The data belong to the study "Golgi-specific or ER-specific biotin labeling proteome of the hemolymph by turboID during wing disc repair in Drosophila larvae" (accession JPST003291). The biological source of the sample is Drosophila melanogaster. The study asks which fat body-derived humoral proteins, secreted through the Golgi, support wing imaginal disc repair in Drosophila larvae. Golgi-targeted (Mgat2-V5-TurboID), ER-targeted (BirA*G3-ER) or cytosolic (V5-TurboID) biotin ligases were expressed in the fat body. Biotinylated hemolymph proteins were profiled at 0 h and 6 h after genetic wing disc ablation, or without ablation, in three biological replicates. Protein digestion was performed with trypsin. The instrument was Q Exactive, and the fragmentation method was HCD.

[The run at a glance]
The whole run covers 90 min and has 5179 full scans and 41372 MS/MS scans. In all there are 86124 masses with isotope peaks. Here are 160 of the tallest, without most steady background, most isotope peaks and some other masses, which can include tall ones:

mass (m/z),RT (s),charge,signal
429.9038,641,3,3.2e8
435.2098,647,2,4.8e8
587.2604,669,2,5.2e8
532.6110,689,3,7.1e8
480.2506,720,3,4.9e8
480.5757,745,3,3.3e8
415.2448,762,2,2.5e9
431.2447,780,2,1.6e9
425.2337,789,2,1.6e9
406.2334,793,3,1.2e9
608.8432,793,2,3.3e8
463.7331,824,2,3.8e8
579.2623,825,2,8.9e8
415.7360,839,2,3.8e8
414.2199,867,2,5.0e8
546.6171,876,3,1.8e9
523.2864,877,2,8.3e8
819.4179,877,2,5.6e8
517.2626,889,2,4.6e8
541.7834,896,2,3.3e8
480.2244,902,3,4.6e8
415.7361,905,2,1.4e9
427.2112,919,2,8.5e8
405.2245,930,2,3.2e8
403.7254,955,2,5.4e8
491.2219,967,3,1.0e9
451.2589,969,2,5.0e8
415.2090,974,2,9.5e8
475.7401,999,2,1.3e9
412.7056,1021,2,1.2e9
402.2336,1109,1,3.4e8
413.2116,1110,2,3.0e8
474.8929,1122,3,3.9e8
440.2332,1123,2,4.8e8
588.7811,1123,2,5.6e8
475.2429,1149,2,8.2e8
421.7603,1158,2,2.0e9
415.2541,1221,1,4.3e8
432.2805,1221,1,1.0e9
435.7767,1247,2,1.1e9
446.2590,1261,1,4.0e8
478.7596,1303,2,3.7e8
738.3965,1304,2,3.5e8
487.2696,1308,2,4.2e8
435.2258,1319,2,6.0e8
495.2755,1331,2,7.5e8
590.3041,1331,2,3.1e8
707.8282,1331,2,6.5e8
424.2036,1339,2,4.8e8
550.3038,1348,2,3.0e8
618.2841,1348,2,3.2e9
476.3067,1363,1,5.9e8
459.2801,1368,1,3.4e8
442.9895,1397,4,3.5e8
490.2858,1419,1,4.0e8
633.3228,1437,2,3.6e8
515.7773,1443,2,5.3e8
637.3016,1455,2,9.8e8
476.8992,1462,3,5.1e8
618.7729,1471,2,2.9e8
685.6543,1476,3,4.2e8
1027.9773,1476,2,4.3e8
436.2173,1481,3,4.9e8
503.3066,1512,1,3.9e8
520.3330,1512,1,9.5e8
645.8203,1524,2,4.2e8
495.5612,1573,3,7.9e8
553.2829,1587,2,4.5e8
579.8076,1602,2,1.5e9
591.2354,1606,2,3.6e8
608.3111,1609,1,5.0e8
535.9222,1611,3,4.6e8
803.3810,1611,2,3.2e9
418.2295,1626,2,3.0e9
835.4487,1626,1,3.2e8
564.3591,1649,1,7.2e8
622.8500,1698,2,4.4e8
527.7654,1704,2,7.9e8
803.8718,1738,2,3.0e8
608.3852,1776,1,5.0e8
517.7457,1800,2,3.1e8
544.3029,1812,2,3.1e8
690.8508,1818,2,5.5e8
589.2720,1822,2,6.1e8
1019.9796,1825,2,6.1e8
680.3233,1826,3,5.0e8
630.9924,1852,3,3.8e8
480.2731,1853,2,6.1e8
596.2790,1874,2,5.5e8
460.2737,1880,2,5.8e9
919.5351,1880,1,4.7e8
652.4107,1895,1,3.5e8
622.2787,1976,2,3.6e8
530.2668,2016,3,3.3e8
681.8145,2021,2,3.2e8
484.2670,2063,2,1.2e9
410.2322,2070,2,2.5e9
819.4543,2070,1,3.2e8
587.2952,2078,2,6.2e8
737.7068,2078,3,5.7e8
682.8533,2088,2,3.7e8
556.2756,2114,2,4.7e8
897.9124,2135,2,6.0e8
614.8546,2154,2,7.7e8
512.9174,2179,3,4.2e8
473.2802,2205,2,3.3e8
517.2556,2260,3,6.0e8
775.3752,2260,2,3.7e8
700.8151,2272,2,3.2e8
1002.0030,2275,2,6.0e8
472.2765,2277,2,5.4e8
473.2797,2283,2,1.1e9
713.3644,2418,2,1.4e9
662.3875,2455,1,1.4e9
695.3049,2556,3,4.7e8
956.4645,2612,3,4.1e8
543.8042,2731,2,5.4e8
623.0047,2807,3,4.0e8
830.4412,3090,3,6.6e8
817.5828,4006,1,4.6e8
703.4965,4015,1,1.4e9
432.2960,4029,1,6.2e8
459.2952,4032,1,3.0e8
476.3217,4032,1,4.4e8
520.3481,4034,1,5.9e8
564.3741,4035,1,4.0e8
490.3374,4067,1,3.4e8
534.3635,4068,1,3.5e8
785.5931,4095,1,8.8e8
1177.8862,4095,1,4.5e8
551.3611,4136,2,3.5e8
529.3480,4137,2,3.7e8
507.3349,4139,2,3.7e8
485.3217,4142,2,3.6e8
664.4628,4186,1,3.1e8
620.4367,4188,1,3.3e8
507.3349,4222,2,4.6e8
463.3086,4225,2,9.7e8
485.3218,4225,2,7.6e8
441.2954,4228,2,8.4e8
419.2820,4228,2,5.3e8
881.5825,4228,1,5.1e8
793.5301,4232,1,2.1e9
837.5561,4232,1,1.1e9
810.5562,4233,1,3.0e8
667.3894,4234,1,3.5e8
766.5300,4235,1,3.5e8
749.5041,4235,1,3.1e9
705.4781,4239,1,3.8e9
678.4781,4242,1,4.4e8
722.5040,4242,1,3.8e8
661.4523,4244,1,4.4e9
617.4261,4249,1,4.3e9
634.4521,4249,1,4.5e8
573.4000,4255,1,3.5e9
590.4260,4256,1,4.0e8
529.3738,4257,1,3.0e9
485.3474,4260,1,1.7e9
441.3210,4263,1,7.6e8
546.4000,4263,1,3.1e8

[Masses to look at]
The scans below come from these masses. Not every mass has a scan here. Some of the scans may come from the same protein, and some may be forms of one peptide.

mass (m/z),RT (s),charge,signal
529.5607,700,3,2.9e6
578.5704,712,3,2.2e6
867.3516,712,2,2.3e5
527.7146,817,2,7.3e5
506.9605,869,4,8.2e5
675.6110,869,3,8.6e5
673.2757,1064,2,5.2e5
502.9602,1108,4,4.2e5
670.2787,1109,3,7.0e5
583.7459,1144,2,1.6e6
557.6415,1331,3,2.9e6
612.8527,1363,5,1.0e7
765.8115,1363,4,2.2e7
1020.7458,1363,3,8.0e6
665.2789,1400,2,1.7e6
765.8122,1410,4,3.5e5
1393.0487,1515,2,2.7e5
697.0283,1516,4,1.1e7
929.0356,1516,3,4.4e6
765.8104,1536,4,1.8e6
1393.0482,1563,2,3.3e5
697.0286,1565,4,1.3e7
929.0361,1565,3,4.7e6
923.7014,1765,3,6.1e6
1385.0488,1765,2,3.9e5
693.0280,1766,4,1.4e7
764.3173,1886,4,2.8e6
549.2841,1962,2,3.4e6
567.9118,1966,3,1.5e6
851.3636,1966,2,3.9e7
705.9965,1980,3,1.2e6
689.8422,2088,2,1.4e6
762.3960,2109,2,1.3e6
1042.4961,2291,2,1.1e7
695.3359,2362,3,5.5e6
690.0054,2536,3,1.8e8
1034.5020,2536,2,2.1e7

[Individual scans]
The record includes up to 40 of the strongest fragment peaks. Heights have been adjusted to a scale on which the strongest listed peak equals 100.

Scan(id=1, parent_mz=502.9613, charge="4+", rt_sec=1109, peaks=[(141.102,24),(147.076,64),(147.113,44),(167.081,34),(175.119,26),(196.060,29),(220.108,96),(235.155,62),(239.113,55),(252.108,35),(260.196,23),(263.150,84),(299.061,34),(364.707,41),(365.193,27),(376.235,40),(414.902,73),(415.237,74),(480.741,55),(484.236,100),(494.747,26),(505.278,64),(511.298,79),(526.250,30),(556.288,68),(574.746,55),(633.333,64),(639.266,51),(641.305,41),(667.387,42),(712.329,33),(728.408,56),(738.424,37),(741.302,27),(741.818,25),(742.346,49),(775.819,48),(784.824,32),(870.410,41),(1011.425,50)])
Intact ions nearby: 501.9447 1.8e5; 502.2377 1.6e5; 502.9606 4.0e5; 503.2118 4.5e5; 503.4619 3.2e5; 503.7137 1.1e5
Best match: THGHGQTYEHEFGSMYQ
Confidence: fairly confident
Other possibilities: none found
Source protein: Larval serum protein 1 alpha chain (Lsp1alpha, P11995)
What each peak is: y1 (147.076), b2 (239.113), b10++ (574.746), b11++ (639.266), b13++ (741.302), b14-H2O++ (775.819), b14++ (784.824), b9 (1011.425)

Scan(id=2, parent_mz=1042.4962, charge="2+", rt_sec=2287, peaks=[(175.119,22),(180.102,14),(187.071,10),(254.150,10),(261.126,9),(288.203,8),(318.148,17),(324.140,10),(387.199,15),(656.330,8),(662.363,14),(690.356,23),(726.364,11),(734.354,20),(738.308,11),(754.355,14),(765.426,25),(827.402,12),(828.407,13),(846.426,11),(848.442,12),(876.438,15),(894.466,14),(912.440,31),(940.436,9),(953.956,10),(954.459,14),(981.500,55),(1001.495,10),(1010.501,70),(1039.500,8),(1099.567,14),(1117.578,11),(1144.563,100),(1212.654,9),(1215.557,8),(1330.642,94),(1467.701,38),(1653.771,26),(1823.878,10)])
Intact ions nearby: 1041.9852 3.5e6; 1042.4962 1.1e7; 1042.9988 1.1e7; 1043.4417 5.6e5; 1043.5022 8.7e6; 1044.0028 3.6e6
Best match: LM[+15.9949]GLGEHWYSESNYILR
Confidence: confident
Other possibilities: none found
Source protein: Larval serum protein 1 alpha chain (Lsp1alpha, P11995)
What each peak is: y1 (175.119), int GE (187.071), b3-CH4SO (254.150), b2 (261.126), y2 (288.203), b3 (318.148), b7-CH4SO (690.356), a7 (726.364), y11++ (734.354), b7 (754.355), y6 (765.426), b8-CH4SO (876.438), y7 (894.466), y15++ (912.440), b8 (940.436), y8 (981.500), precursor-CH4SO++ (1010.501), b9-CH4SO (1039.500), y9 (1144.563), y10 (1330.642), y11 (1467.701), y13 (1653.771), y15 (1823.878)

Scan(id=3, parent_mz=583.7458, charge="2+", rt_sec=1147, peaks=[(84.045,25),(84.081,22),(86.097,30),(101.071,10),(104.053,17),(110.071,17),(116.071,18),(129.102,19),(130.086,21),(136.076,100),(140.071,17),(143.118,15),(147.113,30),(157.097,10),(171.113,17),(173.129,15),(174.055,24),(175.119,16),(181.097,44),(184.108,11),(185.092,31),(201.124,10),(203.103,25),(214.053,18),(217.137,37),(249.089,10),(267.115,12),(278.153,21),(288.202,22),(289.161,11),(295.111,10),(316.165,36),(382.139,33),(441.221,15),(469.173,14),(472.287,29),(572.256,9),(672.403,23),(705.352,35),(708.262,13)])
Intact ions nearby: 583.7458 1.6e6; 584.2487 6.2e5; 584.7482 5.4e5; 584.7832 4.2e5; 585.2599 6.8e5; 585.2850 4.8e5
Best match: QTSDYMYMK
Confidence: confident
Other possibilities: none found
Source protein: Larval serum protein 1 alpha chain (Lsp1alpha, P11995)
What each peak is: immonium Q-NH3 (84.045), immonium K-NH3 (84.081), a1 (101.071), immonium M (104.053), y1-H2O (129.102), y1-NH3 (130.086), immonium Y (136.076), y1 (147.113), y2 (278.153), y3 (441.221), y4 (572.256), b6-H2O (708.262)

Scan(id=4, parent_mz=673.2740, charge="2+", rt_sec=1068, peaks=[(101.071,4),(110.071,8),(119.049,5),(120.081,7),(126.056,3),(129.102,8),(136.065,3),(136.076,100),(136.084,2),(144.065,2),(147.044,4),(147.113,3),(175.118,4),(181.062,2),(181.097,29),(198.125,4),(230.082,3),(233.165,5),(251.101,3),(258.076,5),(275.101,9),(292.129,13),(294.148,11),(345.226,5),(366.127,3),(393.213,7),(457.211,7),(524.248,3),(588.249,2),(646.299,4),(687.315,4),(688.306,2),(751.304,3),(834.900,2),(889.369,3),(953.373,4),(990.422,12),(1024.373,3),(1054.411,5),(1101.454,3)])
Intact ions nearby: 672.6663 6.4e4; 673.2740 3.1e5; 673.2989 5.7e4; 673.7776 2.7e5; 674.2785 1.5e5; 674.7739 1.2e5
Best match: YQTSDYMYM[+15.9949]K
Confidence: confident
Other possibilities: none found
Source protein: Larval serum protein 1 alpha chain (Lsp1alpha, P11995)
What each peak is: immonium Q (101.071), y1-H2O (129.102), immonium Y (136.076), y1 (147.113), b2-NH3 (275.101), b2 (292.129), y2 (294.148), int SDY (366.127), y3-CH4SO (393.213), y3 (457.211), y4 (588.249), y5-CH4SO (687.315), y7-CH4SO (889.369), y7 (953.373), y8-CH4SO (990.422), y8 (1054.411)

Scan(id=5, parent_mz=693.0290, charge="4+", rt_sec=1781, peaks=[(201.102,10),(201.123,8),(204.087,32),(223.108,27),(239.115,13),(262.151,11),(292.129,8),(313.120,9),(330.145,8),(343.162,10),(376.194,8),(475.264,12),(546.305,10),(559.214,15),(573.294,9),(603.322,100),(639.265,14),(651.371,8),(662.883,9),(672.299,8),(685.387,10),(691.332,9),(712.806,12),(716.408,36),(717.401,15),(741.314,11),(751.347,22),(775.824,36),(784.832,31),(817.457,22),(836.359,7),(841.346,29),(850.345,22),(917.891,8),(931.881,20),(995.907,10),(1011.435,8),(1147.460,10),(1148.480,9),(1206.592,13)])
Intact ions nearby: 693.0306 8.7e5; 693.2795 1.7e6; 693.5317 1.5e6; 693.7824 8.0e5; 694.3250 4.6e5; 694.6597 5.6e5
Compared with scan 1, this peptide measures about 760.27 Da heavier. The peaks in common include scan 1's b2, b9, b11++, b13++ and b14++.
Best match: THGHGQTYEHEFGSMYQTSDYMY
Confidence: confident
Other possibilities: none found
Source protein: Larval serum protein 1 alpha chain (Lsp1alpha, P11995)
What each peak is: b2 (239.115), int FGS (292.129), y2 (313.120), int YEHE (559.214), b11++ (639.265), b12++ (712.806), b13++ (741.314), b14-H2O++ (775.824), b14++ (784.832), b15-H2O++ (841.346), b15++ (850.345), b16++ (931.881), b17++ (995.907), b9 (1011.435), b20++ (1147.460), b10 (1148.480)

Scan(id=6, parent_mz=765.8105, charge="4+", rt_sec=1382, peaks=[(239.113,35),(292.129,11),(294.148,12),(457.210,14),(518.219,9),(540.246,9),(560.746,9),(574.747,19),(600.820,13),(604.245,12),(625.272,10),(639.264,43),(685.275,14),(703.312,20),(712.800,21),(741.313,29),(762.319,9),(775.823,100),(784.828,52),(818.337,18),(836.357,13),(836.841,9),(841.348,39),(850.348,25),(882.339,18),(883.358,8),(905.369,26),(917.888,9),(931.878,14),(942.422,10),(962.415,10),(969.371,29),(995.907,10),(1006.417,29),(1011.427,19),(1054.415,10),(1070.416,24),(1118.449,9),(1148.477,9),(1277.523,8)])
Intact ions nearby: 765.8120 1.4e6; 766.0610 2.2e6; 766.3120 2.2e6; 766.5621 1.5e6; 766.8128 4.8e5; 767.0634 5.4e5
Relative to scan 5, this peptide measures about 291.13 Da heavier. Recurring here: that scan's b10, b11++, b12++, b13++, b14++, b15++, b16++ and b17++. Moved by the same mass: that scan's y2 to 604.245 (y4 here).
Best match: THGHGQTYEHEFGSMYQTSDYM[+15.9949]YM[+15.9949]K
Confidence: confident
Other possibilities: none found
Source protein: Larval serum protein 1 alpha chain (Lsp1alpha, P11995)
What each peak is: b2 (239.113), int YQ (292.129), y2 (294.148), y3 (457.210), y4-CH4SO (540.246), b10++ (574.747), y4 (604.245), b11++ (639.264), y5-CH4SO (703.312), b12++ (712.800), b13++ (741.313), b14-H2O++ (775.823), b14++ (784.828), y6-CH4SO (818.337), b15-H2O++ (841.348), b15++ (850.348), y6 (882.339), y14-H2O++ (883.358), y7-CH4SO (905.369), b16++ (931.878), y7 (969.371), b17++ (995.907), y8-CH4SO (1006.417), b9 (1011.427), y8 (1070.416), b10 (1148.477), b11 (1277.523)

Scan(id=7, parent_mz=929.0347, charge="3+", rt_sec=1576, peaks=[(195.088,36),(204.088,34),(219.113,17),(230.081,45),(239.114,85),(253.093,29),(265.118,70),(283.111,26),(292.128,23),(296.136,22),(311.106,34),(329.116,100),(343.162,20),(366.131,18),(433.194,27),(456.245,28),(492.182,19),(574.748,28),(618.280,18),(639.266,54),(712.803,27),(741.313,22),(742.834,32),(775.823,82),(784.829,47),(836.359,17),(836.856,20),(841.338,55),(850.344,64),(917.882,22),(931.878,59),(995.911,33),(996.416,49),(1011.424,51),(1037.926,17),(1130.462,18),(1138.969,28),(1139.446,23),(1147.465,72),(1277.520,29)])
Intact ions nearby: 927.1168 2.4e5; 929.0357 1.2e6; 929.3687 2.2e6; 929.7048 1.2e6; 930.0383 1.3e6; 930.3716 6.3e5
Relative to scan 5, this peptide measures about 16.00 Da heavier. Shared peaks include that scan's b11++, b12++, b13++, b14++, b15++, b16++, b17++ and b20++. Moved by the same mass: scan 5's y2 to 329.116.
Best match: THGHGQTYEHEFGSMYQTSDYM[+15.9949]Y
Confidence: confident
Other possibilities: none found
Source protein: Larval serum protein 1 alpha chain (Lsp1alpha, P11995)
What each peak is: int HG (195.088), b2 (239.114), y2-CH4SO (265.118), int YQ (292.128), b3 (296.136), y2-H2O (311.106), y2 (329.116), int SDY (366.131), b4 (433.194), y3 (492.182), b10++ (574.748), b6 (618.280), b11++ (639.266), b12++ (712.803), b13++ (741.313), b14-H2O++ (775.823), b14++ (784.829), b15-H2O++ (841.338), b15++ (850.344), b16++ (931.878), b17++ (995.911), b17++ iso1 (996.416), b9 (1011.424), b18-NH3++ (1037.926), y18-H2O++ (1139.446), b20++ (1147.465), b11 (1277.520)

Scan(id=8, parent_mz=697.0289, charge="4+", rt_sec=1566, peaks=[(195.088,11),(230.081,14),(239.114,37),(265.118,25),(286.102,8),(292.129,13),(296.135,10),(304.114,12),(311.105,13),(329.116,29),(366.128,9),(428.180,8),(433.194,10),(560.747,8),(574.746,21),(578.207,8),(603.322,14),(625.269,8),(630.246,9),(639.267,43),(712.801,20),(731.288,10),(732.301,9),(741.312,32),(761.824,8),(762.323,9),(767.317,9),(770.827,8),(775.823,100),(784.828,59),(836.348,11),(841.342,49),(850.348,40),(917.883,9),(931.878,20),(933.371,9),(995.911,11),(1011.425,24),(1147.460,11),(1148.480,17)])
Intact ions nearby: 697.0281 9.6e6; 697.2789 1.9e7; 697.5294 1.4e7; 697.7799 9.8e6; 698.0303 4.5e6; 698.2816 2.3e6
The same neutral mass as scan 7, in a different charge state and at about the same time. Shared peaks include scan 7's b12++, b13++, b14++, b15++, b16++, b17++, b20++ and y2.
Best match: THGHGQTYEHEFGSMYQTSDYM[+15.9949]Y
Confidence: confident
Other possibilities: none found
Source protein: Larval serum protein 1 alpha chain (Lsp1alpha, P11995)
What each peak is: int HG (195.088), b2 (239.114), y2-CH4SO (265.118), int TSD-H2O (286.102), int YQ (292.129), b3 (296.135), int TSD (304.114), y2-H2O (311.105), y2 (329.116), int SDY (366.128), y3-CH4SO (428.180), b4 (433.194), b10++ (574.746), b11++ (639.267), b12++ (712.801), y6-CH4SO (731.288), b13-H2O++ (732.301), b13++ (741.312), b14-H2O++ (775.823), b14++ (784.828), b15-H2O++ (841.342), b15++ (850.348), b16++ (931.878), b17++ (995.911), b9 (1011.425), b20++ (1147.460), b10 (1148.480)

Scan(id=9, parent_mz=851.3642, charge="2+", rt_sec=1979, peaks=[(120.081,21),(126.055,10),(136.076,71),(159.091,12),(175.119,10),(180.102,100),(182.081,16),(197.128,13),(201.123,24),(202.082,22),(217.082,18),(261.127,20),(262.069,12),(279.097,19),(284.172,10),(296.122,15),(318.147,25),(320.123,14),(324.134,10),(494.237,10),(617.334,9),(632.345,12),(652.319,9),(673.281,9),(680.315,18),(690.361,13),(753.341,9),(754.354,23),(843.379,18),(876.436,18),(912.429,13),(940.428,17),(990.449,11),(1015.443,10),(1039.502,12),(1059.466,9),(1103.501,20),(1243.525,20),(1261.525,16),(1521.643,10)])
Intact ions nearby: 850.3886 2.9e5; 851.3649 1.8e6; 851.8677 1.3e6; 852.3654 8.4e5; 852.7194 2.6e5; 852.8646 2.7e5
Compared with scan 2, this peptide measures about 382.26 Da lighter. Shared peaks include scan 2's b2, b3, b7 and b8.
Best match: LM[+15.9949]GLGEHWYSESNY
Confidence: confident
Other possibilities: none found
Source protein: Larval serum protein 1 alpha chain (Lsp1alpha, P11995)
What each peak is: immonium Y (136.076), immonium W (159.091), y1 (182.081), b2-CH4SO (197.128), b2 (261.127), y2-NH3 (279.097), y2 (296.122), b3 (318.147), b7 (754.354), b8-CH4SO (876.436), b8 (940.428), b9-CH4SO (1039.502), b9 (1103.501)

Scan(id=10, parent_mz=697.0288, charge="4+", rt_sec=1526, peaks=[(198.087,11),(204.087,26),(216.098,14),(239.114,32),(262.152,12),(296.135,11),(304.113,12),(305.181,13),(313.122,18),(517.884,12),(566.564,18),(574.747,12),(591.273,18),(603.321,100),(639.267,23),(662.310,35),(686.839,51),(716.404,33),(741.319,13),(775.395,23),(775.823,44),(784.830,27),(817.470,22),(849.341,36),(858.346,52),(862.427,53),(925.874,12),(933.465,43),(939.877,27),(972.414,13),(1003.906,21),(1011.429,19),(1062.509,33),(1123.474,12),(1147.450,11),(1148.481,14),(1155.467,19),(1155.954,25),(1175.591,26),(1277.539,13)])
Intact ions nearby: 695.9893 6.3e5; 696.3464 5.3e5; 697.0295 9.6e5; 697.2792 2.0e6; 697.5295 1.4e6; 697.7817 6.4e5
The same precursor as scan 8. A modification may sit on another residue here, which would move the fragments between the two sites. Shared peaks include that scan's b2, b3, b9, b10, b10++, b11++, b13++ and b14++.
Best match: THGHGQTYEHEFGSM[+15.9949]YQTSDYMY
Confidence: confident
Other possibilities: none found
Source protein: Larval serum protein 1 alpha chain (Lsp1alpha, P11995)
What each peak is: b2 (239.114), b3 (296.135), int TSD (304.113), y2 (313.122), b10++ (574.747), b11++ (639.267), b13++ (741.319), b14-H2O++ (775.823), b14++ (784.830), b15-H2O++ (849.341), b15++ (858.346), b16++ (939.877), b17++ (1003.906), b9 (1011.429), b10 (1148.481), b20++ (1155.467), b11 (1277.539)

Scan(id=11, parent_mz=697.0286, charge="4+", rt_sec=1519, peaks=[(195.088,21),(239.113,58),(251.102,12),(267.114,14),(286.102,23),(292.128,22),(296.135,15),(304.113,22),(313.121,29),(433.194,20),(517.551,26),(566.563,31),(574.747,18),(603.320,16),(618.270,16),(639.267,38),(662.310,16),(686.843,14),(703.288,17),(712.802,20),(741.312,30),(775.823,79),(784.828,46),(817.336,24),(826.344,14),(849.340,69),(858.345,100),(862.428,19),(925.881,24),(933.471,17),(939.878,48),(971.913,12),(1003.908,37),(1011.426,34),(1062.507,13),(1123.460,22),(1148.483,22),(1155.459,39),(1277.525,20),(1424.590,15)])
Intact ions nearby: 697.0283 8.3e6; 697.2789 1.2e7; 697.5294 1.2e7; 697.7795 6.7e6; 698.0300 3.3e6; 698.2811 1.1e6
The same precursor as scan 10 and at about the same time. The peaks in common include that scan's b11++, b13++, b14++, b15++, b16++, b17++, b20++ and y2.
Best match: THGHGQTYEHEFGSM[+15.9949]YQTSDYMY
Confidence: confident
Other possibilities: none found
Source protein: Larval serum protein 1 alpha chain (Lsp1alpha, P11995)
What each peak is: int HG (195.088), b2 (239.113), int TSD-H2O (286.102), int YQ (292.128), b3 (296.135), int TSD (304.113), y2 (313.121), b4 (433.194), b10++ (574.747), b6 (618.270), b11++ (639.267), b18+++ (703.288), b12++ (712.802), b13++ (741.312), b14-H2O++ (775.823), b14++ (784.828), b15-H2O++ (849.340), b15++ (858.345), b16++ (939.878), b17++ (1003.908), b9 (1011.426), b10 (1148.483), b20++ (1155.459), b11 (1277.525), b12 (1424.590)

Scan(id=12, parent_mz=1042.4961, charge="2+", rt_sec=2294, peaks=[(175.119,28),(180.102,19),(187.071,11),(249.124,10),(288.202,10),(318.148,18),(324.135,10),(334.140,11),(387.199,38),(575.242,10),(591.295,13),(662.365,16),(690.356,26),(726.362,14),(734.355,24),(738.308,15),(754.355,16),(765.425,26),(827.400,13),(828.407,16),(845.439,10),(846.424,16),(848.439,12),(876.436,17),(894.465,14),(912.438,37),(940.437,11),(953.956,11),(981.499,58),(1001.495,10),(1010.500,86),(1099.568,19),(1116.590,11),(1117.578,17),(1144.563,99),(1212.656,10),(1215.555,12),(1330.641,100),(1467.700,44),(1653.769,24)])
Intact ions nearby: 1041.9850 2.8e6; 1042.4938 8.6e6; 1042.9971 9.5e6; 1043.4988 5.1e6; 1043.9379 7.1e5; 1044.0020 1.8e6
Same precursor as scan 2 and at about the same time. Shared peaks include scan 2's y7, y8, y9, y10, y11, y11++, y13 and y15++.
Best match: LM[+15.9949]GLGEHWYSESNYILR
Confidence: confident
Other possibilities: none found
Source protein: Larval serum protein 1 alpha chain (Lsp1alpha, P11995)
What each peak is: y1 (175.119), int GE (187.071), y2 (288.202), b3 (318.148), b7-CH4SO (690.356), a7 (726.362), y11++ (734.355), b7 (754.355), y6 (765.425), b8-CH4SO (876.436), y7 (894.465), y15++ (912.438), b8 (940.437), y8 (981.499), precursor-CH4SO++ (1010.500), y9 (1144.563), y10 (1330.641), y11 (1467.700), y13 (1653.769)

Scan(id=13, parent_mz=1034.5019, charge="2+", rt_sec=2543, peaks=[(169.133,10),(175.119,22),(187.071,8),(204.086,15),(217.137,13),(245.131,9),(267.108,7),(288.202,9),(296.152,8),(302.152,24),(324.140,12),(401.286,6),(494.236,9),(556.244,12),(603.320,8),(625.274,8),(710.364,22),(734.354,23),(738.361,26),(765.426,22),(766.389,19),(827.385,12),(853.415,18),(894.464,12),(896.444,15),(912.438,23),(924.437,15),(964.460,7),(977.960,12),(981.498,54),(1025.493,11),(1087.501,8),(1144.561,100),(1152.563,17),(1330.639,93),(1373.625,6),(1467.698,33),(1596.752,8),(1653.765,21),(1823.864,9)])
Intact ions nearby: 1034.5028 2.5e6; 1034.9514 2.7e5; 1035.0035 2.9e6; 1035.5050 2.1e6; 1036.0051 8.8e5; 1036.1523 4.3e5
Compared with scan 12, the neutral mass is about 15.99 Da lighter. The peaks in common include that scan's y7, y8, y9, y10, y11, y11++, y13 and y15++. Shifted by that mass: that scan's b3 to 302.152, b7 to 738.361, b8 to 924.437.
Best match: LMGLGEHWYSESNYILR
Confidence: confident
Other possibilities: none found
Source protein: Larval serum protein 1 alpha chain (Lsp1alpha, P11995)
What each peak is: y1 (175.119), int GE (187.071), a2 (217.137), b2 (245.131), int EH (267.108), y2 (288.202), b3 (302.152), y3 (401.286), a7 (710.364), y11++ (734.354), b7 (738.361), y6 (765.426), y13++ (827.385), y7 (894.464), a8 (896.444), y15++ (912.438), b8 (924.437), y16++ (977.960), y8 (981.498), precursor-H2O++ (1025.493), b9 (1087.501), y9 (1144.561), y10 (1330.639), y11 (1467.698), y12 (1596.752), y13 (1653.765), y15 (1823.864)

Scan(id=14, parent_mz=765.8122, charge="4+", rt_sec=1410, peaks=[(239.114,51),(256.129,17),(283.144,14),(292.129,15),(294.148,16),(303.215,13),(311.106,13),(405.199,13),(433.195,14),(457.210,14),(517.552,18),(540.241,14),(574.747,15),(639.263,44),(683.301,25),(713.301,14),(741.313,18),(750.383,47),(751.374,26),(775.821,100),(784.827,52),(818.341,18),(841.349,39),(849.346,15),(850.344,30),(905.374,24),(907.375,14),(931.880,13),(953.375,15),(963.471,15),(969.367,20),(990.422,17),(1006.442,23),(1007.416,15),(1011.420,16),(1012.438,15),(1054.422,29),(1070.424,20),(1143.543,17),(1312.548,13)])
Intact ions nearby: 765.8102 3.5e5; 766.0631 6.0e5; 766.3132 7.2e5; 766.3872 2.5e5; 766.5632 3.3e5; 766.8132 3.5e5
Same precursor as scan 6 and at about the same time. The peaks in common include scan 6's b13++, b14++, b15++, b16++, y2, y3, y7 and y8.
Best match: THGHGQTYEHEFGSMYQTSDYM[+15.9949]YM[+15.9949]K
Confidence: fairly confident
Other possibilities: none found
Source protein: Larval serum protein 1 alpha chain (Lsp1alpha, P11995)
What each peak is: b2 (239.114), int YQ (292.129), y2 (294.148), int YM[+15.9949] (311.106), a4 (405.199), b4 (433.195), y3 (457.210), b10++ (574.747), b11++ (639.263), b13++ (741.313), b14-H2O++ (775.821), b14++ (784.827), y6-CH4SO (818.341), b15-H2O++ (841.349), b15++ (850.344), y7-CH4SO (905.374), b16++ (931.880), y7 (969.367), b9 (1011.420), y8 (1070.424)

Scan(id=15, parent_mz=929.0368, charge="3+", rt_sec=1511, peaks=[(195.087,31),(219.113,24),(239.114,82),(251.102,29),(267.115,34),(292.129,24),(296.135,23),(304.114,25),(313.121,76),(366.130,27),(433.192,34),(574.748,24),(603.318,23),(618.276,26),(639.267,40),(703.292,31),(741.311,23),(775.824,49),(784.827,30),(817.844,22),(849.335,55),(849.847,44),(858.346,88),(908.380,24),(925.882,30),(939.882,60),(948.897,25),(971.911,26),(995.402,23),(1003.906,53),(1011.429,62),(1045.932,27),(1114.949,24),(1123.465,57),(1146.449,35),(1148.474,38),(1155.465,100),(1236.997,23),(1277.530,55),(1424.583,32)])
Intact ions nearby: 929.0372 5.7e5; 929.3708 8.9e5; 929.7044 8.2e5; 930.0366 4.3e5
The same neutral mass as scan 8, in a different charge state. A modification may sit on another residue here, which would move the fragments between the two sites. Recurring here: scan 8's b3, b4, b9, b10, b10++, b11++, b13++ and b14++.
Best match: THGHGQTYEHEFGSM[+15.9949]YQTSDYMY
Confidence: confident
Other possibilities: none found
Source protein: Larval serum protein 1 alpha chain (Lsp1alpha, P11995)
What each peak is: int HG (195.087), b2 (239.114), int YQ (292.129), b3 (296.135), int TSD (304.114), y2 (313.121), int SDY (366.130), b4 (433.192), b10++ (574.748), b6 (618.276), b11++ (639.267), b13++ (741.311), b14-H2O++ (775.824), b14++ (784.827), b15-H2O++ (849.335), b15++ (858.346), b16++ (939.882), b17-NH3++ (995.402), b17++ (1003.906), b9 (1011.429), b20-H2O++ (1146.449), b10 (1148.474), b20++ (1155.465), b21++ (1236.997), b11 (1277.530), b12 (1424.583)

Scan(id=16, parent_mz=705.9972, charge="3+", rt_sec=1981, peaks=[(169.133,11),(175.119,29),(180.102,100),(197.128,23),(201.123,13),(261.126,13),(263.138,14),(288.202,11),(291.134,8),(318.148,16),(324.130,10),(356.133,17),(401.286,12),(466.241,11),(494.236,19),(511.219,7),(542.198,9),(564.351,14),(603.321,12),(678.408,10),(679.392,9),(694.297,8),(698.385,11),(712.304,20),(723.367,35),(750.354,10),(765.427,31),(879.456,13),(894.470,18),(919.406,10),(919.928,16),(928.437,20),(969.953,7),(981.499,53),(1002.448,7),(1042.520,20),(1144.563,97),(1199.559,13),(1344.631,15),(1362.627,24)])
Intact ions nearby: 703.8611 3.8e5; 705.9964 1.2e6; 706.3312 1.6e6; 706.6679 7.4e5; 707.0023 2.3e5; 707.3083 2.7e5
Compared with scan 2, this peptide measures about 31.99 Da heavier. Recurring here: scan 2's b2, b3, y1, y2, y6, y7, y8 and y9. Shifted by that mass, divided by the ion's charge: scan 2's y10 to 1362.627, y11++ to 750.354, y15++ to 928.437.
Best match: LM[+15.9949]GLGEHW[+31.9898]YSESNYILR
Confidence: fairly confident
Other possibilities: none found
Source protein: Larval serum protein 1 alpha chain (Lsp1alpha, P11995)
What each peak is: y1 (175.119), b2-CH4SO (197.128), b2 (261.126), y2 (288.202), b3 (318.148), int GEH (324.130), int HW[+31.9898] (356.133), y3 (401.286), int GEHW[+31.9898] (542.198), y4 (564.351), y11++ (750.354), y6 (765.427), y7 (894.470), y15-NH3++ (919.928), y15++ (928.437), y8 (981.499), y9 (1144.563), y10-H2O (1344.631), y10 (1362.627)

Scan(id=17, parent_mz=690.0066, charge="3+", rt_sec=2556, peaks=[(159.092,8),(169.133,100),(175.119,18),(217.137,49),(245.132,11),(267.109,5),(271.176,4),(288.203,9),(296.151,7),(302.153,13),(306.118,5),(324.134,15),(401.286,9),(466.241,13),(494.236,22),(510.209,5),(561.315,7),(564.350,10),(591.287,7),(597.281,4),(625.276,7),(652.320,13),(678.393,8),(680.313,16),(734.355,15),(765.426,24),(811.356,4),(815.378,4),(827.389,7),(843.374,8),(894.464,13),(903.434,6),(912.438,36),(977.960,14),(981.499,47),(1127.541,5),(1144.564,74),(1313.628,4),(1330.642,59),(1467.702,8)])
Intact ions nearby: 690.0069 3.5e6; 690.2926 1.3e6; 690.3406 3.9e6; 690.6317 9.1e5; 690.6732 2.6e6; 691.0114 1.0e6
Same neutral mass as scan 13, at another charge and at about the same time. Recurring here: scan 13's y8, y9, y10, y11, y11++, y13++, y15++ and y16++.
Best match: LMGLGEHWYSESNYILR
Confidence: confident
Other possibilities: none found
Source protein: Larval serum protein 1 alpha chain (Lsp1alpha, P11995)
What each peak is: immonium W (159.092), y1 (175.119), a2 (217.137), b2 (245.132), int EH (267.109), y2-NH3 (271.176), y2 (288.203), b3 (302.153), y3 (401.286), int GEHW (510.209), y4 (564.350), y5 (678.393), y11++ (734.355), y6 (765.426), y13++ (827.389), y7 (894.464), y15-H2O++ (903.434), y15++ (912.438), y16++ (977.960), y8 (981.499), y9-NH3 (1127.541), y9 (1144.564), y10 (1330.642), y11 (1467.702)

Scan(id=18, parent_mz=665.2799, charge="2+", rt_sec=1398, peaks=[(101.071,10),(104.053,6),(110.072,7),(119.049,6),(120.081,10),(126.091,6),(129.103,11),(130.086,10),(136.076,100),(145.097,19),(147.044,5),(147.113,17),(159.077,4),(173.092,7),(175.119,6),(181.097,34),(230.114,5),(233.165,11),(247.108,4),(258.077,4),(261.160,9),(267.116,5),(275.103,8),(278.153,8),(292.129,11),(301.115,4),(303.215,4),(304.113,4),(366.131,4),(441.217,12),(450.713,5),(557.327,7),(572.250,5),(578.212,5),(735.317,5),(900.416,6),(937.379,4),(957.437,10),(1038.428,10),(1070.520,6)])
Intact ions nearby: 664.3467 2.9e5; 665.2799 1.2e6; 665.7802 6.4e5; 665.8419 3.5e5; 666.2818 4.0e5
Against scan 4, this peptide measures about 15.99 Da lighter. The peaks in common include that scan's b2 and y1. Moved by the same mass: scan 4's y2 to 278.153, y3 to 441.217, y7 to 937.379, y8 to 1038.428.
Best match: YQTSDYMYMK
Confidence: confident
Other possibilities: none found
Source protein: Larval serum protein 1 alpha chain (Lsp1alpha, P11995)
What each peak is: immonium Q (101.071), immonium M (104.053), y1-H2O (129.103), y1-NH3 (130.086), immonium Y (136.076), y1 (147.113), int QT (230.114), b2-NH3 (275.103), y2 (278.153), b2 (292.129), int TSD (304.113), int SDY (366.131), y3 (441.217), b5-NH3 (578.212), y5 (735.317), y7 (937.379), y8 (1038.428)

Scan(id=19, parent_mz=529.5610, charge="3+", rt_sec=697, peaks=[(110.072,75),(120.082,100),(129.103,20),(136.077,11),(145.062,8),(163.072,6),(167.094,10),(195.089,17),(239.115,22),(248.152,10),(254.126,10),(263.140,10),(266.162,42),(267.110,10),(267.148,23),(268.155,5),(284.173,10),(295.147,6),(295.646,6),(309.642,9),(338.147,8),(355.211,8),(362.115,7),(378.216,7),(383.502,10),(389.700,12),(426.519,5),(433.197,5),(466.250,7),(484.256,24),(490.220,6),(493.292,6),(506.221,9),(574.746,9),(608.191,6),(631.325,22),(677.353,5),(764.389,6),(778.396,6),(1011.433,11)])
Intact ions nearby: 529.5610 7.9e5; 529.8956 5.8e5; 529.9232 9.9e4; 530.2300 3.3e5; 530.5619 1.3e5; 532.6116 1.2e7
Relative to scan 1, the neutral mass is about 422.15 Da lighter. Recurring here: that scan's b2, b9 and b10++.
Best match: THGHGQTYEHEFGS
Confidence: confident
Other possibilities: none found
Source protein: Larval serum protein 1 alpha chain (Lsp1alpha, P11995)
What each peak is: immonium H (110.072), immonium F (120.082), immonium Y (136.077), y2-H2O (145.062), y2 (163.072), int HG-CO (167.094), int HG (195.089), b2 (239.115), int EH (267.110), b6++ (309.642), b4 (433.197), b5 (490.220), b9++ (506.221), b10++ (574.746), b9 (1011.433)

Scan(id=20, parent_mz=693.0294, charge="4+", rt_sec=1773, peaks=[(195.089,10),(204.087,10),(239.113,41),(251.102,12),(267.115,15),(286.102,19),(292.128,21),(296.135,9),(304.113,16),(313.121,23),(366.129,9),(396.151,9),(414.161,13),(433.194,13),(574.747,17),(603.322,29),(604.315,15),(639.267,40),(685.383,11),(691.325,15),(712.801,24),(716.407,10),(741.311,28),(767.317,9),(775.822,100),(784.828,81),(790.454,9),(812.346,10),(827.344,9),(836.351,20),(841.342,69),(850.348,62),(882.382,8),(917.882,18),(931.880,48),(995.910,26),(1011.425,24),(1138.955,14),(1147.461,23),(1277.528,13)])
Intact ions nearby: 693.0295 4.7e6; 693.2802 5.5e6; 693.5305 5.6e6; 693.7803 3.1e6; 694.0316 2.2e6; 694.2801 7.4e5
Same precursor as scan 5 and at about the same time. Recurring here: scan 5's b12++, b13++, b14++, b15++, b16++, b17++, b20++ and y2.
Best match: THGHGQTYEHEFGSMYQTSDYMY
Confidence: confident
Other possibilities: none found
Source protein: Larval serum protein 1 alpha chain (Lsp1alpha, P11995)
What each peak is: int HG (195.089), b2 (239.113), int TSD-H2O (286.102), int YQ (292.128), b3 (296.135), int TSD (304.113), y2 (313.121), int SDY (366.129), int EHE (396.151), b4 (433.194), b10++ (574.747), b11++ (639.267), b12++ (712.801), b13++ (741.311), b14-H2O++ (775.822), b14++ (784.828), b15-H2O++ (841.342), b15++ (850.348), b8 (882.382), b16++ (931.880), b17++ (995.910), b9 (1011.425), b20-NH3++ (1138.955), b20++ (1147.461), b11 (1277.528)

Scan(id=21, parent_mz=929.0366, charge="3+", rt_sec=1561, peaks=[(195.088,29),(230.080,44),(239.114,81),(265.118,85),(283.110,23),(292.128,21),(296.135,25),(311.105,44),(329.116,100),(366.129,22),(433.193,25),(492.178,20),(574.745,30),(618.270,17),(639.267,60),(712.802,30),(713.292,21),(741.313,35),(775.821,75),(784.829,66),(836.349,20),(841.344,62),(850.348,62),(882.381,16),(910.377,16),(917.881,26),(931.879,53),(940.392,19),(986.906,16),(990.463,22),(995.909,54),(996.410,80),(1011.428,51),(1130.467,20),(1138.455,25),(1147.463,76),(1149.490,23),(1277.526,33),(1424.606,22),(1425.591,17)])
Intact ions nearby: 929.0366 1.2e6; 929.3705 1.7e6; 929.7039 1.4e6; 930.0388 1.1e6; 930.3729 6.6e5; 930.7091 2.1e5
The same precursor as scan 15. A modification may sit on another residue here, which would move the fragments between the two sites. Recurring here: that scan's b6, b9, b10++, b11, b11++, b12, b13++ and b14++.
Best match: THGHGQTYEHEFGSMYQTSDYM[+15.9949]Y
Confidence: confident
Other possibilities: none found
Source protein: Larval serum protein 1 alpha chain (Lsp1alpha, P11995)
What each peak is: int HG (195.088), b2 (239.114), y2-CH4SO (265.118), int YQ (292.128), b3 (296.135), y2-H2O (311.105), y2 (329.116), int SDY (366.129), b4 (433.193), y3 (492.178), b10++ (574.745), b6 (618.270), b11++ (639.267), b12++ (712.802), b13++ (741.313), b14-H2O++ (775.821), b14++ (784.829), b15-H2O++ (841.344), b15++ (850.348), b8 (882.381), b16++ (931.879), b17-H2O++ (986.906), b17++ (995.909), b17++ iso1 (996.410), b9 (1011.428), b10-H2O (1130.467), b20-H2O++ (1138.455), b20++ (1147.463), b11 (1277.526), b12 (1424.606)

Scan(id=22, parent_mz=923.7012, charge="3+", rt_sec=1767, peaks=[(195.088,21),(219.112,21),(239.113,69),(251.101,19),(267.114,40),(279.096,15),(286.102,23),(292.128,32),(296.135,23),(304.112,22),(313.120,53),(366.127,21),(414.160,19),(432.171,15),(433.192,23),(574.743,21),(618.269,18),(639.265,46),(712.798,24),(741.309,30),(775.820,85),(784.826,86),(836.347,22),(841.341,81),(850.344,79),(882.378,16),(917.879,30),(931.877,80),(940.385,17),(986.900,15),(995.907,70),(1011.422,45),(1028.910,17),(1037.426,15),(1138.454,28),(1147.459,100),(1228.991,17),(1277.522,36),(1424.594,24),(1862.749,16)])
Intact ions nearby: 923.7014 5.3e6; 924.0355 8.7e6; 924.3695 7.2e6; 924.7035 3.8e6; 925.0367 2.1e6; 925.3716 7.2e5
Same neutral mass as scan 5, in a different charge state and at about the same time. Shared peaks include scan 5's b12++, b13++, b14++, b15++, b16++, b17++, b20++ and y2.
Best match: THGHGQTYEHEFGSMYQTSDYMY
Confidence: confident
Other possibilities: none found
Source protein: Larval serum protein 1 alpha chain (Lsp1alpha, P11995)
What each peak is: int HG (195.088), b2 (239.113), int DY-CO (251.101), int DY (279.096), int TSD-H2O (286.102), int YQ (292.128), b3 (296.135), int TSD (304.112), y2 (313.120), int SDY (366.127), int QTSD (432.171), b4 (433.192), b10++ (574.743), b6 (618.269), b11++ (639.265), b12++ (712.798), b13++ (741.309), b14-H2O++ (775.820), b14++ (784.826), b15-H2O++ (841.341), b15++ (850.344), b8 (882.378), b16++ (931.877), b17-H2O++ (986.900), b17++ (995.907), b9 (1011.422), b18-H2O++ (1037.426), b20-H2O++ (1138.454), b20++ (1147.459), b21++ (1228.991), b11 (1277.522), b12 (1424.594), b16 (1862.749)

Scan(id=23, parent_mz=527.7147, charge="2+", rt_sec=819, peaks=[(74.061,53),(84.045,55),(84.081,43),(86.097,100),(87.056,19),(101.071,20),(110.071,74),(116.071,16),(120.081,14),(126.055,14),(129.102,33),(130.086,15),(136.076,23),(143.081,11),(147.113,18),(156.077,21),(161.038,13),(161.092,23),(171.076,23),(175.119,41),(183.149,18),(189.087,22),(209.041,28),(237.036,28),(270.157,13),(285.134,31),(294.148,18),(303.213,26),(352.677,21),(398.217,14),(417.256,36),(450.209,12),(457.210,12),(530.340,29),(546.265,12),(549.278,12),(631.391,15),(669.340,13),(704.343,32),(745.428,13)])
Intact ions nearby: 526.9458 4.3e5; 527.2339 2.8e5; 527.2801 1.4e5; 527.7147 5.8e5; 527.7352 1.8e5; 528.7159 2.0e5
Against scan 4, the neutral mass is about 291.12 Da lighter. The peaks in common include scan 4's y1, y2 and y3.
Best match: TSDYMYM[+15.9949]K
Confidence: leaning
Other possibilities: none found
Source protein: Larval serum protein 1 alpha chain (Lsp1alpha, P11995), if the peptide is right
What each peak is: a1 (74.061), immonium K-NH3 (84.081), y1-H2O (129.102), y1-NH3 (130.086), immonium Y (136.076), y1 (147.113), a2 (161.092), b2-H2O (171.076), b2 (189.087), y2 (294.148), y3 (457.210)

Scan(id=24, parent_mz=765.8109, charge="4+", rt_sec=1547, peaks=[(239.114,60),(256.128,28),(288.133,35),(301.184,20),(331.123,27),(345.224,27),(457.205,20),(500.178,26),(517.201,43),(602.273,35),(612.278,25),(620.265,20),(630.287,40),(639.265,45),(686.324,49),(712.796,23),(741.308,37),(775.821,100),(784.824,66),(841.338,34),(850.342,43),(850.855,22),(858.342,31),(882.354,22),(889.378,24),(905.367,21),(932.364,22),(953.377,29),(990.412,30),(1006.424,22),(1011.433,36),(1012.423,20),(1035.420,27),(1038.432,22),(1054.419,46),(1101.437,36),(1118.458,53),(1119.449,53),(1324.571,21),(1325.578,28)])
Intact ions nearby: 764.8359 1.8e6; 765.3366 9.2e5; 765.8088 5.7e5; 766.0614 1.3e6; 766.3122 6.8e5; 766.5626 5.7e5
Same precursor as scan 6, but 3 min later. A modification may sit on another residue here, which would move the fragments between the two sites. Recurring here: scan 6's b2, b9, b11++, b12++, b13++, b14++ and y3.
Best match: THGHGQTYEHEFGSM[+15.9949]YQTSDYMYM[+15.9949]K
Confidence: leaning
Other possibilities: THGHGQTYEHEFGSM[+15.9949]YQTSDYM[+15.9949]YMK [doubtful]
Source protein: Larval serum protein 1 alpha chain (Lsp1alpha, P11995)
What each peak is (first sequence): b2 (239.114), y3 (457.205), b11++ (639.265), b12++ (712.796), b13++ (741.308), b14-H2O++ (775.821), b14++ (784.824), b15++ (858.342), y7-CH4SO (889.378), y7 (953.377), y8-CH4SO (990.412), b9 (1011.433), y8 (1054.419)

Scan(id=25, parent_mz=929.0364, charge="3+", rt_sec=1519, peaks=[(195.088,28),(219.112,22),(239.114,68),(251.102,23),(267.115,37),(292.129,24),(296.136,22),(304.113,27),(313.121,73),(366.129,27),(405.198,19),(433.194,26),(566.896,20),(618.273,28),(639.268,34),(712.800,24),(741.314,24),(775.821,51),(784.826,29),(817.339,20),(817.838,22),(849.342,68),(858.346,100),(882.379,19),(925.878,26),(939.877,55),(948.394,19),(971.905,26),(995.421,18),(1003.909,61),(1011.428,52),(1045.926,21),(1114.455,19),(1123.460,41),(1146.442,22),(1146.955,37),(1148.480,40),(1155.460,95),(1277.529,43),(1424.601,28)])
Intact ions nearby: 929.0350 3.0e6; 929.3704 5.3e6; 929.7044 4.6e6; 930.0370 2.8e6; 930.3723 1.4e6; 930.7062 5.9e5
The same precursor as scan 21. A modification may sit on another residue here, which would move the fragments between the two sites. The peaks in common include that scan's b8, b9, b11, b11++, b12, b12++, b13++ and b14++.
Best match: THGHGQTYEHEFGSM[+15.9949]YQTSDYMY
Confidence: confident
Other possibilities: none found
Source protein: Larval serum protein 1 alpha chain (Lsp1alpha, P11995)
What each peak is: int HG (195.088), b2 (239.114), int YQ (292.129), b3 (296.136), int TSD (304.113), y2 (313.121), int SDY (366.129), a4 (405.198), b4 (433.194), b6 (618.273), b11++ (639.268), b12++ (712.800), b13++ (741.314), b14-H2O++ (775.821), b14++ (784.826), b15-H2O++ (849.342), b15++ (858.346), b8 (882.379), b16++ (939.877), b17++ (1003.909), b9 (1011.428), b18-NH3++ (1045.926), b20-NH3++ (1146.955), b10 (1148.480), b20++ (1155.460), b11 (1277.529), b12 (1424.601)

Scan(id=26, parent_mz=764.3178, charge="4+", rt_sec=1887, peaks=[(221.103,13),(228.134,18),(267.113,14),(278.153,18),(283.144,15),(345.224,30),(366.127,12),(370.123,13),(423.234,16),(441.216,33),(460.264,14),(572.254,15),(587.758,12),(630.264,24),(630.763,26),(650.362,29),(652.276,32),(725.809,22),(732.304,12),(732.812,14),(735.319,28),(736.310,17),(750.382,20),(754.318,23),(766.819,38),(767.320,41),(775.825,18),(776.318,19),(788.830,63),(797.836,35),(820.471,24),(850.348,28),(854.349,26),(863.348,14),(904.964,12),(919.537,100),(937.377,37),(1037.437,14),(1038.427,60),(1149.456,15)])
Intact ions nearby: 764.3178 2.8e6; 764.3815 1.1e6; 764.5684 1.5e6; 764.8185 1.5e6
Best match: [+26.0157]-THGHGQTYEHEFGSMYQTSDYMYMK
Confidence: doubtful
Other possibilities: none found
Source protein: Larval serum protein 1 alpha chain (Lsp1alpha, P11995), if the peptide is right
What each peak is: b4-H2O++ (221.103), y2 (278.153), int SDY (366.127), y3 (441.216), y4 (572.254), b10++ (587.758), b16+++ (630.264), b11++ (652.276), b12++ (725.809), y5 (735.319), b13++ (754.318), b14-H2O++ (788.830), b14++ (797.836), y6 (850.348), b15-H2O++ (854.349), b15++ (863.348), y7 (937.377), b9 (1037.437), y8 (1038.427), y9-NH3 (1149.456)

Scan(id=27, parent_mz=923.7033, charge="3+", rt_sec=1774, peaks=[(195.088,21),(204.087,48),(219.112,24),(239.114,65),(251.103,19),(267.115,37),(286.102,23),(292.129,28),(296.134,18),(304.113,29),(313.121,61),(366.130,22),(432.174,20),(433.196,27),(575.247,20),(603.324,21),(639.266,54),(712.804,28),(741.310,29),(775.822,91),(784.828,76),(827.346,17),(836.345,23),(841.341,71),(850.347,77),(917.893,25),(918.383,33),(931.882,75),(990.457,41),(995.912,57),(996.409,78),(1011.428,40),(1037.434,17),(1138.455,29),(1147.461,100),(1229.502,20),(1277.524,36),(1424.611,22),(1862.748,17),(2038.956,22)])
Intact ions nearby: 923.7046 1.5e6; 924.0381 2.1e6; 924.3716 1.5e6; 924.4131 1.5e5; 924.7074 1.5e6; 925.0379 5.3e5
Same neutral mass as scan 20, in a different charge state and at about the same time. The peaks in common include scan 20's b12++, b13++, b14++, b15++, b16++, b17++, b20++ and y2.
Best match: THGHGQTYEHEFGSMYQTSDYMY
Confidence: confident
Other possibilities: none found
Source protein: Larval serum protein 1 alpha chain (Lsp1alpha, P11995)
What each peak is: int HG (195.088), b2 (239.114), int TSD-H2O (286.102), int YQ (292.129), b3 (296.134), int TSD (304.113), y2 (313.121), int SDY (366.130), int QTSD (432.174), b4 (433.196), b11++ (639.266), b12++ (712.804), b13++ (741.310), b14-H2O++ (775.822), b14++ (784.828), b15-H2O++ (841.341), b15++ (850.347), b16++ (931.882), b17++ (995.912), b17++ iso1 (996.409), b9 (1011.428), b18-H2O++ (1037.434), b20-H2O++ (1138.455), b20++ (1147.461), b11 (1277.524), b12 (1424.611), b16 (1862.748)

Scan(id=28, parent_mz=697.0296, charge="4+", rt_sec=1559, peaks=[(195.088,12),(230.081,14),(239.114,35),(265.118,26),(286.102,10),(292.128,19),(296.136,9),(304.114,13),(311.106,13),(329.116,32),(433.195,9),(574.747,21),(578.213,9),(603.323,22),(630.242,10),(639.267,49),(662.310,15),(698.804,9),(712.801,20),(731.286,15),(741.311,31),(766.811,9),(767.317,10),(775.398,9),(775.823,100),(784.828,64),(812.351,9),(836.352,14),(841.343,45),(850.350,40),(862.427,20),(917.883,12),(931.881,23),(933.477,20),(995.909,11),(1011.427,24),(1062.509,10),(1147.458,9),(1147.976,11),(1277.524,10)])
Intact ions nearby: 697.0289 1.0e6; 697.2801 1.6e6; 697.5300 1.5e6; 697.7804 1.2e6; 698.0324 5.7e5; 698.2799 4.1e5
Same neutral mass as scan 15, at another charge. A modification may sit on another residue here, which would move the fragments between the two sites. The peaks in common include scan 15's b3, b4, b9, b10++, b11, b11++, b13++ and b14++.
Best match: THGHGQTYEHEFGSMYQTSDYM[+15.9949]Y
Confidence: confident
Other possibilities: none found
Source protein: Larval serum protein 1 alpha chain (Lsp1alpha, P11995)
What each peak is: int HG (195.088), b2 (239.114), y2-CH4SO (265.118), int TSD-H2O (286.102), int YQ (292.128), b3 (296.136), int TSD (304.114), y2-H2O (311.106), y2 (329.116), b4 (433.195), b10++ (574.747), y5-CH4SO (630.242), b11++ (639.267), b12++ (712.801), y6-CH4SO (731.286), b13++ (741.311), b14-H2O++ (775.823), b14++ (784.828), b15-H2O++ (841.343), b15++ (850.350), b16++ (931.881), b17++ (995.909), b9 (1011.427), b20++ (1147.458), b11 (1277.524)

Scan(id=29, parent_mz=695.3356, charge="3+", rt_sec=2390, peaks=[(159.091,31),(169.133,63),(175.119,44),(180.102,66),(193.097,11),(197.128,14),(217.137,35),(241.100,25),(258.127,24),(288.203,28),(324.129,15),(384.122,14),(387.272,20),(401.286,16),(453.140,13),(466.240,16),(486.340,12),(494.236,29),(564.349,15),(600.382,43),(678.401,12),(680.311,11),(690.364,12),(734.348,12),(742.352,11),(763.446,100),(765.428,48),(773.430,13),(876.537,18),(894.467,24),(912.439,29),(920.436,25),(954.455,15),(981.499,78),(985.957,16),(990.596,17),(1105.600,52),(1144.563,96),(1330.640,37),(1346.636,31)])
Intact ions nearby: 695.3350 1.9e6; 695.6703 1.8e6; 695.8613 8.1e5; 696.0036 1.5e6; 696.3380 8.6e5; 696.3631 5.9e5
The same neutral mass as scan 2, at another charge, but 2 min later. Shared peaks include scan 2's y2, y6, y7, y8, y9, y10, y11++ and y15++.
Best match: LM[+15.9949]GLGEHWYSESNYILR
Confidence: fairly confident
Other possibilities: none found
Source protein: Larval serum protein 1 alpha chain (Lsp1alpha, P11995)
What each peak is: immonium W (159.091), y1 (175.119), b2-CH4SO (197.128), y2 (288.203), int GEH (324.129), y3 (401.286), y4 (564.349), y11++ (734.348), y6 (765.428), y7 (894.467), y15++ (912.439), y8 (981.499), y16++ (985.957), y9 (1144.563), y10 (1330.640)

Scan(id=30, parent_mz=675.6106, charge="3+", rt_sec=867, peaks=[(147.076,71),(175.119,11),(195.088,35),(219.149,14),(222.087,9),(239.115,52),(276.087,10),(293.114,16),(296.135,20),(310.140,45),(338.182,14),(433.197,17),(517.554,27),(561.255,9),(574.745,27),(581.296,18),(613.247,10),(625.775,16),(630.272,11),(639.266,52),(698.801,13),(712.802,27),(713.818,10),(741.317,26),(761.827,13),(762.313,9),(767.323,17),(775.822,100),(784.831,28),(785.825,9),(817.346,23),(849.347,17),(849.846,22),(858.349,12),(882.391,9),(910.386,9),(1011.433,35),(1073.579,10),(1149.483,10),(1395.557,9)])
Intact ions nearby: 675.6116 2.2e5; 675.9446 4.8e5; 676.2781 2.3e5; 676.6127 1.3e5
Against scan 1, the neutral mass is about 15.99 Da heavier. The peaks in common include that scan's b2, b9, b10++, b11++, b13++, b14++ and y1.
Best match: THGHGQTYEHEFGSM[+15.9949]YQ
Confidence: confident
Other possibilities: none found
Source protein: Larval serum protein 1 alpha chain (Lsp1alpha, P11995)
What each peak is: y1 (147.076), int HG (195.088), b2 (239.115), y2-NH3 (293.114), b3 (296.135), y2 (310.140), b4 (433.197), b10++ (574.745), b11-H2O++ (630.272), b11++ (639.266), b12++ (712.802), b13++ (741.317), b14-H2O++ (775.822), b14++ (784.831), b15-H2O++ (849.347), b15-NH3++ (849.846), b15++ (858.349), b8 (882.391), b9 (1011.433)

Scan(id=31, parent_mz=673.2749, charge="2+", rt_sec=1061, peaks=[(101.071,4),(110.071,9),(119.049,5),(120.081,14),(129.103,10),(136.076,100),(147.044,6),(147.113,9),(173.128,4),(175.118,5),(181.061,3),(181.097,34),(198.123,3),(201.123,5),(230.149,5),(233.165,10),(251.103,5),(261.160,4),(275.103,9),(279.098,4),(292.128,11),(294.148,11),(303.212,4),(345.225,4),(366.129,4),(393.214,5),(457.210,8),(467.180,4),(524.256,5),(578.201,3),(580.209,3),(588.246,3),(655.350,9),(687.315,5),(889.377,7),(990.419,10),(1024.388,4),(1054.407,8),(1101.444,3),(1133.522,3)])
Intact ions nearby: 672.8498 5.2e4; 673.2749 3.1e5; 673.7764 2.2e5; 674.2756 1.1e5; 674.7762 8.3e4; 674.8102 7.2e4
Same precursor as scan 4 and at about the same time. Recurring here: scan 4's b2, y1, y2, y3, y4 and y8.
Best match: YQTSDYMYM[+15.9949]K
Confidence: confident
Other possibilities: none found
Source protein: Larval serum protein 1 alpha chain (Lsp1alpha, P11995)
What each peak is: immonium Q (101.071), y1-H2O (129.103), immonium Y (136.076), y1 (147.113), y2-CH4SO (230.149), int DY-CO (251.103), b2-NH3 (275.103), int DY (279.098), b2 (292.128), y2 (294.148), int SDY (366.129), y3-CH4SO (393.214), y3 (457.210), b5-NH3 (578.201), y4 (588.246), y5-CH4SO (687.315), y7-CH4SO (889.377), y8-CH4SO (990.419), y8 (1054.407)

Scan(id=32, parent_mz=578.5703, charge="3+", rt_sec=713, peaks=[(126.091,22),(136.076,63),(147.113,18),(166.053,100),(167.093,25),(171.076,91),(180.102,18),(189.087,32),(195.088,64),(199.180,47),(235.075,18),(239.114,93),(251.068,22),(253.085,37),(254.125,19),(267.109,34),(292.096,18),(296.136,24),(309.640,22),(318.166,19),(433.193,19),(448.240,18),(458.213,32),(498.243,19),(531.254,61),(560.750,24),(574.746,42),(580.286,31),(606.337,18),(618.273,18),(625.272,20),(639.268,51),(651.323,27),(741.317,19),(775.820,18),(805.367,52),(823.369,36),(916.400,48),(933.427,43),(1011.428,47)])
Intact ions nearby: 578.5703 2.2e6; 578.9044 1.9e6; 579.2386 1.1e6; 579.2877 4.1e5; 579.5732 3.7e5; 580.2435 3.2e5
Relative to scan 30, this peptide measures about 291.12 Da lighter. Recurring here: scan 30's b2, b3, b4, b9, b10++, b11++ and b13++.
Best match: THGHGQTYEHEFGSM[+15.9949]
Confidence: confident
Other possibilities: none found
Source protein: Larval serum protein 1 alpha chain (Lsp1alpha, P11995)
What each peak is: immonium Y (136.076), y1 (166.053), int HG-CO (167.093), y2-CH4SO (189.087), int HG (195.088), y2-H2O (235.075), b2 (239.114), y2 (253.085), int EH (267.109), y3-H2O (292.096), b3 (296.136), b6++ (309.640), b4 (433.193), b10++ (574.746), b6 (618.273), b11++ (639.268), b13++ (741.317), b14-H2O++ (775.820), b9 (1011.428)

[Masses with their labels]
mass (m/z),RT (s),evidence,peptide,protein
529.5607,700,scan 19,THGHGQTYEHEFGS,Lsp1alpha
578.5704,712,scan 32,THGHGQTYEHEFGSM[+15.9949],Lsp1alpha
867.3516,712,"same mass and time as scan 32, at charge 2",THGHGQTYEHEFGSM[+15.9949],Lsp1alpha
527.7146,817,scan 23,TSDYMYM[+15.9949]K (uncertain),"Lsp1alpha, if the peptide is right"
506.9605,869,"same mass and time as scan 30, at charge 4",THGHGQTYEHEFGSM[+15.9949]YQ,Lsp1alpha
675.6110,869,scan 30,THGHGQTYEHEFGSM[+15.9949]YQ,Lsp1alpha
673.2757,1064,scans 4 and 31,YQTSDYMYM[+15.9949]K,Lsp1alpha
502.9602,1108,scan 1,THGHGQTYEHEFGSMYQ,Lsp1alpha
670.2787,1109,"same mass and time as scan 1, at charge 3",THGHGQTYEHEFGSMYQ,Lsp1alpha
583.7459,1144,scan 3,QTSDYMYMK,Lsp1alpha
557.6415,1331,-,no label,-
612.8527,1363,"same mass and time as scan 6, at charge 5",THGHGQTYEHEFGSMYQTSDYM[+15.9949]YM[+15.9949]K,Lsp1alpha
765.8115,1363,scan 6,THGHGQTYEHEFGSMYQTSDYM[+15.9949]YM[+15.9949]K,Lsp1alpha
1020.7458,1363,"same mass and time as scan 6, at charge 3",THGHGQTYEHEFGSMYQTSDYM[+15.9949]YM[+15.9949]K,Lsp1alpha
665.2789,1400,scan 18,YQTSDYMYMK,Lsp1alpha
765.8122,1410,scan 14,THGHGQTYEHEFGSMYQTSDYM[+15.9949]YM[+15.9949]K,Lsp1alpha
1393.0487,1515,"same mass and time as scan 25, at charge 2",THGHGQTYEHEFGSM[+15.9949]YQTSDYMY,Lsp1alpha
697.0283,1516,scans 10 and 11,THGHGQTYEHEFGSM[+15.9949]YQTSDYMY,Lsp1alpha
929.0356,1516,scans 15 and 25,THGHGQTYEHEFGSM[+15.9949]YQTSDYMY,Lsp1alpha
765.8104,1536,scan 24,THGHGQTYEHEFGSM[+15.9949]YQTSDYMYM[+15.9949]K (site uncertain),Lsp1alpha
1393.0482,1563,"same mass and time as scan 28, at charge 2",THGHGQTYEHEFGSMYQTSDYM[+15.9949]Y,Lsp1alpha
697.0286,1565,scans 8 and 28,THGHGQTYEHEFGSMYQTSDYM[+15.9949]Y,Lsp1alpha
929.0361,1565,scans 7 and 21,THGHGQTYEHEFGSMYQTSDYM[+15.9949]Y,Lsp1alpha
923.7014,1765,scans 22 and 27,THGHGQTYEHEFGSMYQTSDYMY,Lsp1alpha
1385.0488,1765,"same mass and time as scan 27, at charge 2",THGHGQTYEHEFGSMYQTSDYMY,Lsp1alpha
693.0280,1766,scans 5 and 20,THGHGQTYEHEFGSMYQTSDYMY,Lsp1alpha
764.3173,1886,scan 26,[+26.0157]-THGHGQTYEHEFGSMYQTSDYMYMK (only a guess),"Lsp1alpha, if the peptide is right"
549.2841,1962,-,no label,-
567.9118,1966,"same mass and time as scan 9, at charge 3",LM[+15.9949]GLGEHWYSESNY,Lsp1alpha
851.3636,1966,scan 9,LM[+15.9949]GLGEHWYSESNY,Lsp1alpha
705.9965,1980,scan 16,LM[+15.9949]GLGEHW[+31.9898]YSESNYILR,Lsp1alpha
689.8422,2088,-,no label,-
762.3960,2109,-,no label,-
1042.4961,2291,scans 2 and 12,LM[+15.9949]GLGEHWYSESNYILR,Lsp1alpha
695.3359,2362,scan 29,LM[+15.9949]GLGEHWYSESNYILR,Lsp1alpha
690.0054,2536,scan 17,LMGLGEHWYSESNYILR,Lsp1alpha
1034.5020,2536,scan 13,LMGLGEHWYSESNYILR,Lsp1alpha

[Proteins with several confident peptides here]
- Scans 1, 2, 3, 4, 5, 6, 7, 8, 9, 10, 11, 12, 13, 14, 15, 16, 17, 18, 19, 20, 21, 22, 24, 25, 27, 28, 29, 30, 31 and 32: 9 peptides of Larval serum protein 1 alpha chain (Lsp1alpha, P11995). These scans cover residues 223-247 and 257-273 of its 816 residues. Scans 23 and 26 may belong here too.